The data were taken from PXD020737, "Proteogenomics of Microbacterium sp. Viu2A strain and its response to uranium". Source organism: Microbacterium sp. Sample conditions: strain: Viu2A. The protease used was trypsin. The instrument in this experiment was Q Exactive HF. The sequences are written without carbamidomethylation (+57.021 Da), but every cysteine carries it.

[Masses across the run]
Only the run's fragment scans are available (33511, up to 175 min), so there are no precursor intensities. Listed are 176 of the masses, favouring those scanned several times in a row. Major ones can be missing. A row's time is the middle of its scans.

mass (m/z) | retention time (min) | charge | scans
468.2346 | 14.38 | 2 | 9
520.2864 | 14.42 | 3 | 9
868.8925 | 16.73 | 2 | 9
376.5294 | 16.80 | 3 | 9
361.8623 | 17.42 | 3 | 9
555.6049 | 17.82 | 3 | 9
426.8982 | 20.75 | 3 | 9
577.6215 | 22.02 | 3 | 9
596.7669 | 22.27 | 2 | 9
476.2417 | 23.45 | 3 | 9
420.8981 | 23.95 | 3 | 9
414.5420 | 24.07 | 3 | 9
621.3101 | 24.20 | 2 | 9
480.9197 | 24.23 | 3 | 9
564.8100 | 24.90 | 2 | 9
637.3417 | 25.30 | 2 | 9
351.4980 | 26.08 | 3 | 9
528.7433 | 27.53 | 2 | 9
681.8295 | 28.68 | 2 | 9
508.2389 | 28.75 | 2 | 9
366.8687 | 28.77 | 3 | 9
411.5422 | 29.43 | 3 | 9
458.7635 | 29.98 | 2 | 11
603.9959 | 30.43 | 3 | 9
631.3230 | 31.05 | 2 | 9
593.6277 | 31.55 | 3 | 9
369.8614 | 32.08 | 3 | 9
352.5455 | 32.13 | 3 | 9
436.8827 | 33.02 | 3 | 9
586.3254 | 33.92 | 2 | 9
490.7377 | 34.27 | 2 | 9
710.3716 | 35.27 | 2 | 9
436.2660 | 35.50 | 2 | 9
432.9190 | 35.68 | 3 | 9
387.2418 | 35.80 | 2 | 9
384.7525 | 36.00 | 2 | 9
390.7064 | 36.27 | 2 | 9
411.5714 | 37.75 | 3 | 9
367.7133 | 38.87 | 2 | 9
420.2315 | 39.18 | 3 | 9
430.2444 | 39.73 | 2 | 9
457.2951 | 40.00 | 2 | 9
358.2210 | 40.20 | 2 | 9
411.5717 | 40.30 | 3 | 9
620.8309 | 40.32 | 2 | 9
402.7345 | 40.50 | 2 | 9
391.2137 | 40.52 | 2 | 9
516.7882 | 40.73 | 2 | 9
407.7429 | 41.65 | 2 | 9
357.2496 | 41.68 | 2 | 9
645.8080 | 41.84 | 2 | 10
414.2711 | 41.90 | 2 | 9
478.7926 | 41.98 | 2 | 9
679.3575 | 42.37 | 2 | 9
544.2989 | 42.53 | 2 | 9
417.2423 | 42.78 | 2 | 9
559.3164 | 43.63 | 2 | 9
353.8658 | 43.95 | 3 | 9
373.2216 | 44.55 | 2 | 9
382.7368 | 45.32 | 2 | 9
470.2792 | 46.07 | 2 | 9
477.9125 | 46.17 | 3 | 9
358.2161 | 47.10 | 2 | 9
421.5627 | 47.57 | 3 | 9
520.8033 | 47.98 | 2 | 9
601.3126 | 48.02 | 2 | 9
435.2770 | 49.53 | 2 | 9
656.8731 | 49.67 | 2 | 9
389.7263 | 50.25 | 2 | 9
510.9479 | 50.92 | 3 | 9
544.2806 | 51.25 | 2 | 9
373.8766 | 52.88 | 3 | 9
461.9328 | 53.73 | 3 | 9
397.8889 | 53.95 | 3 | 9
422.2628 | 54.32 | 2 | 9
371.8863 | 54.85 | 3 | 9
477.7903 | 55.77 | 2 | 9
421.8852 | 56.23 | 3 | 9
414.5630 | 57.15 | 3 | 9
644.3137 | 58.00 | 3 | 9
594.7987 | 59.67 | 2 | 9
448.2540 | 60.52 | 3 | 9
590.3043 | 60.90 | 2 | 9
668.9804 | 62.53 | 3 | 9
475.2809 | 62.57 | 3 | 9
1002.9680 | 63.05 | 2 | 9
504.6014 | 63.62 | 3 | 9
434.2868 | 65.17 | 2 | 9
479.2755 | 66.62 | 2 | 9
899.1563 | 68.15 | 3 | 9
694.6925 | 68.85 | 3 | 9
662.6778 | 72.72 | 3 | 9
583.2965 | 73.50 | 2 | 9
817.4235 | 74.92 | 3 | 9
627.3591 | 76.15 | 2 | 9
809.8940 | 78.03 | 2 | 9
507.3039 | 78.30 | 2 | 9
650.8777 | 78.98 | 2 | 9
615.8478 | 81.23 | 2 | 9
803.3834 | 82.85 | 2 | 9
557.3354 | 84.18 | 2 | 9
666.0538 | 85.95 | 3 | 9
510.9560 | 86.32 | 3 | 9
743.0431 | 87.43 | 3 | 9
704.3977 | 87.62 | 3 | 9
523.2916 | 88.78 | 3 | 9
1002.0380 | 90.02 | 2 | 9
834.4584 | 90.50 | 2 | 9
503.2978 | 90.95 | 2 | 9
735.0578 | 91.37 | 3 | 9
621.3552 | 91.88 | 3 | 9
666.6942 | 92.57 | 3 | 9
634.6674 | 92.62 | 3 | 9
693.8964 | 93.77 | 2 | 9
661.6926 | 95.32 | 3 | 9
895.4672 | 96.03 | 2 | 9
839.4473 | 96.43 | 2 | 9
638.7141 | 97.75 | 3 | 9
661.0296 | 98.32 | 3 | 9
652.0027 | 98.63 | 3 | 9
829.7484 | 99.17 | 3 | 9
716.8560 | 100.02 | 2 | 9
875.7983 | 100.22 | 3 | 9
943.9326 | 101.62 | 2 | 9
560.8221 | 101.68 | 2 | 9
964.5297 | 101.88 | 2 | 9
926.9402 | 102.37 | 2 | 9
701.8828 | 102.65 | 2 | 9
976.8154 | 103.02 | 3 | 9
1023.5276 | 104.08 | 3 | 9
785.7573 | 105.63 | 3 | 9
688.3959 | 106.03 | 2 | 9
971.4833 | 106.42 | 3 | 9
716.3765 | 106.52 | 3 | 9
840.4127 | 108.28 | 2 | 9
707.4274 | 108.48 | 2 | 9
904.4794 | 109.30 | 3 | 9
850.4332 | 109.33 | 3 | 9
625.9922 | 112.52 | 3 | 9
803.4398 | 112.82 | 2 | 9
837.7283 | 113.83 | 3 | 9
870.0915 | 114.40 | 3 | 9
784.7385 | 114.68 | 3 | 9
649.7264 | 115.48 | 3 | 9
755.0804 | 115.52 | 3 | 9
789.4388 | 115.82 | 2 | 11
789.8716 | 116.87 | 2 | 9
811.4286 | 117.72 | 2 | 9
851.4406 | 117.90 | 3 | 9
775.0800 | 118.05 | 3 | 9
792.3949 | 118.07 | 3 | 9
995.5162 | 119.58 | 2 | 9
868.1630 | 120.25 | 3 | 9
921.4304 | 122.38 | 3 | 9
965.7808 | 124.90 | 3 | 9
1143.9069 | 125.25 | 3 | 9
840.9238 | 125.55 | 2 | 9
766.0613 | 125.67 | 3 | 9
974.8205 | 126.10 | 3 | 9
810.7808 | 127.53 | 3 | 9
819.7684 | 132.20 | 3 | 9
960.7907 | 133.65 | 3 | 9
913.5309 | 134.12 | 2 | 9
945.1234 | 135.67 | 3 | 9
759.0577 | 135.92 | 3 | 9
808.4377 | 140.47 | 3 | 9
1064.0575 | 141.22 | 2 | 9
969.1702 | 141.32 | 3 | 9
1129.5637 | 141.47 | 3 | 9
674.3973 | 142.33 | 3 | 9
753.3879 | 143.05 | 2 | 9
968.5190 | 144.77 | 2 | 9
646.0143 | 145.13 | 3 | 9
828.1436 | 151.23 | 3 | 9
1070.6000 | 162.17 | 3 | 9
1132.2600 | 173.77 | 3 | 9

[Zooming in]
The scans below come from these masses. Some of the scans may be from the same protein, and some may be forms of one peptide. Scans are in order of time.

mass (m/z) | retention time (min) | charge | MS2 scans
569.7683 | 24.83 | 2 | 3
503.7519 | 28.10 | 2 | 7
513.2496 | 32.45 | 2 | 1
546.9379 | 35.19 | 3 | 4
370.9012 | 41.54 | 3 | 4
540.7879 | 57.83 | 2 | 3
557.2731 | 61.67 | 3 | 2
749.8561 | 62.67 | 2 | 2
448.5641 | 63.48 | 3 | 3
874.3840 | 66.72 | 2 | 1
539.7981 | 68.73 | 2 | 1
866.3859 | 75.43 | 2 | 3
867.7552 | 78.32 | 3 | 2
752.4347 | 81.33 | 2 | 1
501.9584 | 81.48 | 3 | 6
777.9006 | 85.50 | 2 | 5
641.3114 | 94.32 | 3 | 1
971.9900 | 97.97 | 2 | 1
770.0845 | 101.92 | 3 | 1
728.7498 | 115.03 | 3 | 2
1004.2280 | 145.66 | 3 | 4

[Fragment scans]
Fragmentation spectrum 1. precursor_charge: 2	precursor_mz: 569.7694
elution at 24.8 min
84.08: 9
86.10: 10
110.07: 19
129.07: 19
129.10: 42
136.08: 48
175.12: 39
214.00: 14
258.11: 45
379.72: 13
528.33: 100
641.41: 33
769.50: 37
Peaks accounted for:
* 258.11 = b3
* 175.12 = y1
* 129.07 = b2
Peptide candidates: {"GAESNFQMVR": "uncertain, 40%"}

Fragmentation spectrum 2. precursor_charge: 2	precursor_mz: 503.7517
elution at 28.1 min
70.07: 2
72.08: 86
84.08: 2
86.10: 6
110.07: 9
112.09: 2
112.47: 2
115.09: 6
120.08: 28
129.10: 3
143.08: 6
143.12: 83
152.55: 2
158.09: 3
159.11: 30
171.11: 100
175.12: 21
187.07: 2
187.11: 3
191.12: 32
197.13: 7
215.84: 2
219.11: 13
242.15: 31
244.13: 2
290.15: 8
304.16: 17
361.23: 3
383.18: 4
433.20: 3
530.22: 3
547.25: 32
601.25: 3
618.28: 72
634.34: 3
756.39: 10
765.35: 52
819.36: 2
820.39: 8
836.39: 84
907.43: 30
Peaks accounted for:
* 171.11 = b2
* 72.08 = V immonium
* 836.39 = y7
* 143.12 = a2
* 618.28 = y5
* 765.35 = y6
* 547.25 = y4
* 191.12 = int AF-28
* 242.15 = b3
* 907.43 = y8
* 120.08 = F immonium
* 175.12 = y1
* 304.16 = y2
* 219.11 = int AF
* 290.15 = int AAF
* 115.09 = int AA-28
* 143.08 = int AA
* 383.18 = y6(2+)
* 433.20 = y3
* 158.09 = y1-17
* 601.25 = y5-17
* 530.22 = y4-17
* 819.36 = y7-17
Peptide candidates: {"VAAFANEER": "secure, 99%"}

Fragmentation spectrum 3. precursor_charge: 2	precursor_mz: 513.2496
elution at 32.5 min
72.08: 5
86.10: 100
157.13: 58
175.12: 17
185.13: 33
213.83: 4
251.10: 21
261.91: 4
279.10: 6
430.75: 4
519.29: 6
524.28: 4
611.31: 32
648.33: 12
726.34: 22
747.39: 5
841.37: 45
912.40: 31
Peaks accounted for:
* 251.10 = a2
* 175.12 = y1
* 648.33 = y6
* 279.10 = b2
* 519.29 = y5
* 747.39 = y7
* 72.08 = V immonium
Peptide candidates: {"DYVESTGVR": "secure, 99%"}

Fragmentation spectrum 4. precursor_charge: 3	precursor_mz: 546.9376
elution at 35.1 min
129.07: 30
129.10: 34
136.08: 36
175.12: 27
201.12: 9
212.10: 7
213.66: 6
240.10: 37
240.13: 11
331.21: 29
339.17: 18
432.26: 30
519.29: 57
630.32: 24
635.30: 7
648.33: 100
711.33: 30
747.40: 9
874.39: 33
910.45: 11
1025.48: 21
Relative to scan 3, the neutral mass is about 613.31 Da heavier. Recurring here: scan 3's y1, y5, y6 and y7.
Peaks accounted for:
* 648.33 = y6
* 519.29 = y5
* 240.10 = b2-18
* 136.08 = Y immonium
* 874.39 = b7-18
* 711.33 = b6-18
* 432.26 = y4
* 331.21 = y3
* 175.12 = y1
* 630.32 = y6-18
* 1025.48 = y9
* 339.17 = b3-18
* 910.45 = y8
* 747.40 = y7
Peptide candidates: {"EQVEKDYVESTGVR": "secure, 99%"}

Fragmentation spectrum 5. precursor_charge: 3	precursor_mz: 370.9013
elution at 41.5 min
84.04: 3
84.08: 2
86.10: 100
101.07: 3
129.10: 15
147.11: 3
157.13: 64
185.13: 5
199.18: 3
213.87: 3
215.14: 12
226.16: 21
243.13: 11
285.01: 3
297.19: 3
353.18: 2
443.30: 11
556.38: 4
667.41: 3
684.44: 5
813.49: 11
Peaks accounted for:
* 86.10 = L/I immonium
* 157.13 = a2
* 226.16 = int PK
* 129.10 = y1-18
* 215.14 = int IE-28
* 243.13 = int IE
* 443.30 = y4
* 813.49 = y7
* 684.44 = y6
* 185.13 = b2
* 556.38 = y5
* 101.07 = Q immonium
* 667.41 = y6-17
* 147.11 = y1
* 84.04 = E-18 immonium
* 297.19 = int APK
* 84.08 = K-17 immonium
Peptide candidates: {"AIIEQLAPKK": "secure, 99%"}

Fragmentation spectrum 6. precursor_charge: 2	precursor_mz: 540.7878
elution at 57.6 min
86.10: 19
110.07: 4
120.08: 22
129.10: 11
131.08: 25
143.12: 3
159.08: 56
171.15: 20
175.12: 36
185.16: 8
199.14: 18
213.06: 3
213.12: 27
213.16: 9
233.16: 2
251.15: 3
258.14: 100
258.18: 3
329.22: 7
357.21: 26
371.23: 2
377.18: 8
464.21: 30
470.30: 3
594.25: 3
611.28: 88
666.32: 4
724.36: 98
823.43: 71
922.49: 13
Peaks accounted for:
* 258.14 = b3
* 724.36 = y6
* 611.28 = y5
* 823.43 = y7
* 159.08 = b2
* 175.12 = y1
* 464.21 = y4
* 357.21 = b4
* 131.08 = a2
* 120.08 = F immonium
* 171.15 = int VV-28
* 86.10 = L/I immonium
* 199.14 = int VV
* 922.49 = y8
* 213.16 = int VI
* 185.16 = int VI-28
* 377.18 = y3
* 329.22 = a4
* 594.25 = y5-17
* 470.30 = b5
Peptide candidates: {"SAVVIFSSDR": "secure, 99%"}

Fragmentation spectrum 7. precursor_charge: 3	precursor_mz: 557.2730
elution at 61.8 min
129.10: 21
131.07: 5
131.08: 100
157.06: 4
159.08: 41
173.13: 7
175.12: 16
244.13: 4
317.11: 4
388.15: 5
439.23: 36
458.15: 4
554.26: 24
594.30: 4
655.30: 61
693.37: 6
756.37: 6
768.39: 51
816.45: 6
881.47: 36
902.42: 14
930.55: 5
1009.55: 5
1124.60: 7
Peaks accounted for:
* 131.08 = a2
* 655.30 = y5
* 768.39 = y6
* 159.08 = b2
* 439.23 = y3
* 881.47 = y7
* 554.26 = y4
* 175.12 = y1
* 902.42 = b9
* 1124.60 = y9
* 756.37 = y13(2+)
* 388.15 = int ASDN
* 317.11 = int SDN
* 244.13 = int DK
* 458.15 = b5-17
Peptide candidates: {"SASDNADKLITDYTR": "secure, 99%"}

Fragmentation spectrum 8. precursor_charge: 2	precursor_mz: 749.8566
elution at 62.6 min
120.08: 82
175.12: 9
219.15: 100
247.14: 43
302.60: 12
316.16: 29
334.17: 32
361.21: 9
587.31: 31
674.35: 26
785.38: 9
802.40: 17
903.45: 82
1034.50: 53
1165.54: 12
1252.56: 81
Peaks accounted for:
* 219.15 = a2
* 120.08 = F immonium
* 903.45 = y8
* 1252.56 = y11
* 1034.50 = y9
* 247.14 = b2
* 334.17 = b3
* 587.31 = y5
* 316.16 = b3-18
* 674.35 = y6
* 802.40 = y7
* 1165.54 = y10
* 361.21 = y3
* 785.38 = y7-17
* 175.12 = y1
Peptide candidates: {"FVSMMTQSPESVR": "secure, 99%"}

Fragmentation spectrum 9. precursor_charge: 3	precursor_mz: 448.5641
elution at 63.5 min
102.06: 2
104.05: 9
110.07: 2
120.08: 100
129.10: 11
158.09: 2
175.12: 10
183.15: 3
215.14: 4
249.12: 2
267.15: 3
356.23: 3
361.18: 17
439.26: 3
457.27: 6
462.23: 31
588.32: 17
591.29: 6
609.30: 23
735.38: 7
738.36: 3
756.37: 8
Peaks accounted for:
* 120.08 = b3-18(2+)
* 462.23 = y4
* 609.30 = y5
* 361.18 = y3
* 588.32 = b6
* 175.12 = y1
* 104.05 = M immonium
* 756.37 = y6
* 735.38 = b7
* 457.27 = b5
* 591.29 = y5-18
* 356.23 = b4
* 439.26 = b5-18
* 738.36 = y6-18
* 102.06 = E immonium
* 249.12 = int FT
* 158.09 = y1-17
Peptide candidates: {"KAGVTMFFTGER": "secure, 99%"}

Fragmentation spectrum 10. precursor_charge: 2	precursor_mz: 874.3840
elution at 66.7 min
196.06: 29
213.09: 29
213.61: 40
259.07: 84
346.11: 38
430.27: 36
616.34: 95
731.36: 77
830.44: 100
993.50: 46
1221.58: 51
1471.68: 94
Peaks accounted for:
* 830.44 = y8
* 616.34 = y6
* 1471.68 = y13
* 259.07 = b2-18
* 731.36 = y7
* 1221.58 = y11
* 993.50 = y9
* 346.11 = b3-18
* 430.27 = y4
* 213.09 = b2-64
Peptide candidates: {"EM(ox)SYNNYVDADAALR": "secure, 99%"}

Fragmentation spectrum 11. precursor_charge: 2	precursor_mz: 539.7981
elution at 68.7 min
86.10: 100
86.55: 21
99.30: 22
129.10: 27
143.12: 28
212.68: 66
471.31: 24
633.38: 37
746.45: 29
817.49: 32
Peaks accounted for:
* 86.10 = L/I immonium
* 633.38 = b5
* 817.49 = b7
* 746.45 = b6
Peptide candidates: {"RLYSILAQD": "probable, 90%"}

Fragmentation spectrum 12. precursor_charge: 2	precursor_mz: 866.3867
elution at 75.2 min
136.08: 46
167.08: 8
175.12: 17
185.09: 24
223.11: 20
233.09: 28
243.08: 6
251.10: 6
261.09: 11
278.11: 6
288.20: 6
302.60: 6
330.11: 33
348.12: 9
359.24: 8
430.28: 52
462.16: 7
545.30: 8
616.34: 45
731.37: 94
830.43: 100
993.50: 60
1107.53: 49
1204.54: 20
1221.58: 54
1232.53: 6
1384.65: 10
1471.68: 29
Relative to scan 10, this peptide measures about 15.99 Da lighter. Recurring here: scan 10's y4, y6, y7, y8, y9, y11 and y13.
Peaks accounted for:
* 830.43 = y8
* 731.37 = y7
* 993.50 = y9
* 1221.58 = y11
* 430.28 = y4
* 1107.53 = y10
* 136.08 = Y immonium
* 616.34 = y6
* 330.11 = b3-18
* 1471.68 = y13
* 233.09 = a2
* 223.11 = int SY-28
* 175.12 = y1
* 261.09 = b2
* 1384.65 = y12
* 348.12 = b3
* 545.30 = y5
* 359.24 = y3
* 278.11 = int YN
* 251.10 = int SY
* 288.20 = y2
* 243.08 = b2-18
Peptide candidates: {"EMSYNNYVDADAALR": "secure, 99%"}

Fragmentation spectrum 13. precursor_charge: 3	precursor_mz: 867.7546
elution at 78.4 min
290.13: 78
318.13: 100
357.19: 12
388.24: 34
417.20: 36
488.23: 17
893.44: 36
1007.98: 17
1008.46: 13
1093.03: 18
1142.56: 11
Peaks accounted for:
* 318.13 = b2
* 290.13 = a2
* 417.20 = b3
* 893.44 = y19(2+)
* 388.24 = y3
* 1093.03 = y23(2+)
* 488.23 = b4
* 1007.98 = y21(2+)
* 357.19 = int WVA
* 1142.56 = y24(2+)
Peptide candidates: {"MWVAVNDGSGGGPVGIAEAQTTDGRR": "uncertain, 60%"}

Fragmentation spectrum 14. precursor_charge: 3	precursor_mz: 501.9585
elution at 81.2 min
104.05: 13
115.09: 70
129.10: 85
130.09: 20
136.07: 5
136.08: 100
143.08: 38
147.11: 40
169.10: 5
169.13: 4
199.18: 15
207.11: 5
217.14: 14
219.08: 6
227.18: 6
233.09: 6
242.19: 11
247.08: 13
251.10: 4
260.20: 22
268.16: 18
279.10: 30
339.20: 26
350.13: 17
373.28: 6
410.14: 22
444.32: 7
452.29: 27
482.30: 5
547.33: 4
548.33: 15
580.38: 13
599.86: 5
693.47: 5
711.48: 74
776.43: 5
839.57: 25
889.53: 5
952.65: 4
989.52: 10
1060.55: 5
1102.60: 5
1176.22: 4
Peaks accounted for:
* 136.08 = Y immonium
* 129.10 = y1-18
* 711.48 = y7
* 115.09 = a2
* 147.11 = y1
* 143.08 = b2
* 279.10 = int YD
* 452.29 = int PAVAI
* 339.20 = int PAVA
* 839.57 = y8
* 410.14 = int YDM
* 260.20 = y2
* 130.09 = y1-17
* 268.16 = int PAV
* 350.13 = int AYD
* 199.18 = int II-28
* 104.05 = M immonium
* 247.08 = int DM
* 242.19 = y2-18
* 444.32 = y4
* 219.08 = int DM-28
* 373.28 = y3
* 227.18 = int II
* 599.86 = y11(2+)
* 169.10 = int PA
* 1060.55 = b10
* 251.10 = int YD-28
Peptide candidates: {"AAYDMIKPAVAIIK": "secure, 99%"}

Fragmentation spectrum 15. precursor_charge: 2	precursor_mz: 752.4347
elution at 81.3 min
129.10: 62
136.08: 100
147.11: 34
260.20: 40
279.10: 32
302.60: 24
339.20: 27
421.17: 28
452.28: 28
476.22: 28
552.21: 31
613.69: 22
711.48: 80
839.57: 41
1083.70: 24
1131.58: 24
The same neutral mass as scan 14, in a different charge state and at about the same time. Recurring here: scan 14's y1, y2, y7 and y8.
Peaks accounted for:
* 136.08 = Y immonium
* 711.48 = y7
* 129.10 = y1-18
* 839.57 = y8
* 260.20 = y2
* 147.11 = y1
* 279.10 = int YD
* 552.21 = b5
* 452.28 = int PAVAI
* 421.17 = b4
* 339.20 = int PAVA
* 1131.58 = b11
* 1083.70 = y10
Peptide candidates: {"AAYDMIKPAVAIIK": "secure, 99%"}

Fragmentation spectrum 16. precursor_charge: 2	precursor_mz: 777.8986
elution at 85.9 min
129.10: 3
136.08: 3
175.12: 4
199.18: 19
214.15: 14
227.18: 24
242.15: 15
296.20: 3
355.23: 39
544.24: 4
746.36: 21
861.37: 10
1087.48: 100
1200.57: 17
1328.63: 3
Peaks accounted for:
* 1087.48 = y8
* 355.23 = b3
* 227.18 = b2
* 746.36 = y5
* 199.18 = a2
* 1200.57 = y9
* 242.15 = int LQ
* 214.15 = int LQ-28
* 175.12 = y1
* 544.24 = y8(2+)
* 1328.63 = y10
Peptide candidates: {"LLQLPEDWQQER": "secure, 99%"}

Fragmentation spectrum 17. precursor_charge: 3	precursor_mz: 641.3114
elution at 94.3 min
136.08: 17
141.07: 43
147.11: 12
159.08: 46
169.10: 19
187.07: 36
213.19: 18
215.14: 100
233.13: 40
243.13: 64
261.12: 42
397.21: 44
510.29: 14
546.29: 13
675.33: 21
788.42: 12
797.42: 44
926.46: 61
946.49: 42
Peaks accounted for:
* 159.08 = a2
* 946.49 = y9
* 187.07 = b2
* 675.33 = y6
* 136.08 = Y immonium
* 546.29 = y5
* 147.11 = y1
* 788.42 = y7
Peptide candidates: {"GEFDPAPYVGTLENEGVK": "probable, 90%"}

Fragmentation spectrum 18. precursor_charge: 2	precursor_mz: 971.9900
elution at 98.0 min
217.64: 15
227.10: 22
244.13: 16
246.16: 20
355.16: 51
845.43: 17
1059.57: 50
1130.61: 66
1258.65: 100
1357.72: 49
Peaks accounted for:
* 1258.65 = y11
* 1130.61 = y10
* 355.16 = int PEQ
* 1059.57 = y9
* 1357.72 = y12
* 227.10 = int PE
* 246.16 = y2
* 845.43 = y7
Peptide candidates: {"SGSPEQVQATIEILDEAR": "probable, 90%"}

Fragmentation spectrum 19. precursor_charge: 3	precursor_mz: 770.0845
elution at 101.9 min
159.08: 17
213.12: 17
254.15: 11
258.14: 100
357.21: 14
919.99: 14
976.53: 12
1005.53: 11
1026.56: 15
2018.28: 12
Relative to scan 6, this peptide measures about 1227.67 Da heavier. The peaks in common include scan 6's b2, b3 and b4.
Peaks accounted for:
* 258.14 = b3
* 159.08 = b2
* 357.21 = b4
* 919.99 = y17(2+)
* 976.53 = y18(2+)
* 1005.53 = y9
Peptide candidates: {"SAVVIFSSDRGLAGAFNSQILR": "uncertain, 60%"}

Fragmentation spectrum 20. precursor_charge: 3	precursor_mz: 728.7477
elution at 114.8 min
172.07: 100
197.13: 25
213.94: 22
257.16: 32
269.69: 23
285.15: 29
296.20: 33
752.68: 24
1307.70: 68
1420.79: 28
Peaks accounted for:
* 172.07 = b2
* 1307.70 = y11
* 296.20 = int PVV
* 257.16 = a3
* 285.15 = b3
* 1420.79 = y12
* 197.13 = int PV
Peptide candidates: {"GNIAPVVLLTAFSQKELVER": "uncertain, 60%"}

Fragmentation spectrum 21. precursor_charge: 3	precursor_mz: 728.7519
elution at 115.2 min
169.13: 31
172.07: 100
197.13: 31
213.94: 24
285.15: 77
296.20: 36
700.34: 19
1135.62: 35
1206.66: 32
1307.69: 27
Peaks accounted for:
* 172.07 = b2
* 285.15 = b3
* 296.20 = int PVV
* 1135.62 = y9
* 1206.66 = y10
* 169.13 = int PV-28
* 197.13 = int PV
* 1307.69 = y11
Peptide candidates: {"GNIAPVVLLTAFSQKELVER": "probable, 90%"}

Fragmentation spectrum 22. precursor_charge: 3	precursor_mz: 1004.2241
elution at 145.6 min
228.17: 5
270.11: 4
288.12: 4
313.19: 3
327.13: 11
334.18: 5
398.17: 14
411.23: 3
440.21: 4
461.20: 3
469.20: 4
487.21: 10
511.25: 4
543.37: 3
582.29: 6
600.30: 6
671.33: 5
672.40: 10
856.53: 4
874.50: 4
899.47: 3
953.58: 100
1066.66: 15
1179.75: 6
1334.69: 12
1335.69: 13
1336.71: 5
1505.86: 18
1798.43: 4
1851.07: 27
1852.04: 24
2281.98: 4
Peaks accounted for:
* 953.58 = y9
* 1505.86 = y14
* 1066.66 = y10
* 398.17 = b5-18
* 327.13 = int PND
* 672.40 = y6
* 487.21 = b6
* 582.29 = b7-18
* 600.30 = b7
* 1179.75 = y11
* 228.17 = int VK
* 671.33 = b8
* 334.18 = int AYV
* 469.20 = b6-18
* 288.12 = b3
* 270.11 = b3-18
* 440.21 = int PNDL
* 856.53 = y8
* 313.19 = int AGAL
* 543.37 = y5
* 411.23 = int PAIE
Peptide candidates: {"ASEAGALAYVVKPFTPNDLLPAIEIALAR": "probable, 90%"}

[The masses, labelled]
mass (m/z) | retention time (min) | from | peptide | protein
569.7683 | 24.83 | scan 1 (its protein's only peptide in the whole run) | GAESNFQMVR (only a guess) | map, if the peptide is right (rests on one peptide)
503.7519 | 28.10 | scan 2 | VAAFANEER | guaA
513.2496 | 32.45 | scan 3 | DYVESTGVR | guaA
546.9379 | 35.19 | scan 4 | EQVEKDYVESTGVR | guaA
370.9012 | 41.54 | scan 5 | AIIEQLAPKK | Response regulator (A0ACD4BCA7)
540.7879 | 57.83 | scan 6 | SAVVIFSSDR | F0F1 ATP synthase subunit gamma (A0ACD4B256)
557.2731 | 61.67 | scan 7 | SASDNADKLITDYTR | F0F1 ATP synthase subunit gamma (A0ACD4B256)
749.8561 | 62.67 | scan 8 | FVSMMTQSPESVR | F0F1 ATP synthase subunit gamma (A0ACD4B256)
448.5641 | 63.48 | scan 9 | KAGVTMFFTGER | purH
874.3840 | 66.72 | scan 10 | EM(ox)SYNNYVDADAALR | purH
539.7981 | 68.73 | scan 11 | RLYSILAQD | PadR family transcriptional regulator (A0AAJ5VBQ6)
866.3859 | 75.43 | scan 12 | EMSYNNYVDADAALR | purH
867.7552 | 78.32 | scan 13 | MWVAVNDGSGGGPVGIAEAQTTDGRR (uncertain) | SseB family protein (A0AAD3X1I2), if the peptide is right
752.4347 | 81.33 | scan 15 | AAYDMIKPAVAIIK | purH
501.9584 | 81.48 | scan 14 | AAYDMIKPAVAIIK | purH
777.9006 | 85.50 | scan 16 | LLQLPEDWQQER | purH
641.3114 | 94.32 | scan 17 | GEFDPAPYVGTLENEGVK | BMP family ABC transporter substrate-binding protein (A0ACD4B9L2)
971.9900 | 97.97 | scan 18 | SGSPEQVQATIEILDEAR | PadR family transcriptional regulator (A0AAJ5VBQ6)
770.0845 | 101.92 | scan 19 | SAVVIFSSDRGLAGAFNSQILR (uncertain) | F0F1 ATP synthase subunit gamma (A0ACD4B256), if the peptide is right
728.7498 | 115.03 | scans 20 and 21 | GNIAPVVLLTAFSQKELVER | Response regulator (A0ACD4BCA7)
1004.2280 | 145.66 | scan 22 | ASEAGALAYVVKPFTPNDLLPAIEIALAR | Response regulator (A0ACD4BCA7)

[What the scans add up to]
- Scans 2, 3 and 4: 3 peptides of Glutamine-hydrolyzing GMP synthase (guaA, A0ACD4B9A3, Microbacterium maritypicum). These scans cover residues 160-168 and 266-279 of its 528 residues.
- Scans 5, 21 and 22: 3 peptides of Response regulator (NMQ05_09030, A0ACD4BCA7, Microbacterium maritypicum). These scans cover residues 86-134 and 197-206 of its 206 residues. Scan 20 may belong here too.
- Scans 6, 7 and 8: 3 peptides of F0F1 ATP synthase subunit gamma (NMQ05_10725, A0ACD4B256, Microbacterium maritypicum). These scans cover residues 77-86, 180-192 and 257-271 of its 298 residues. Scan 19 may belong here too.
- Scans 9, 10, 12, 14, 15 and 16: 4 peptides of Bifunctional phosphoribosylaminoimidazolecarboxamide formyltransferase/IMP cyclohydrolase (purH, A0ACD4B8Z2, Microbacterium maritypicum). These scans cover residues 261-289, 370-381 and 520-531 of its 535 residues.
- Scans 11 and 18: 2 peptides of PadR family transcriptional regulator (PWF71_01240, A0AAJ5VBQ6, Microbacterium maritypicum). These scans cover residues 184-201 and 203-211 of its 211 residues.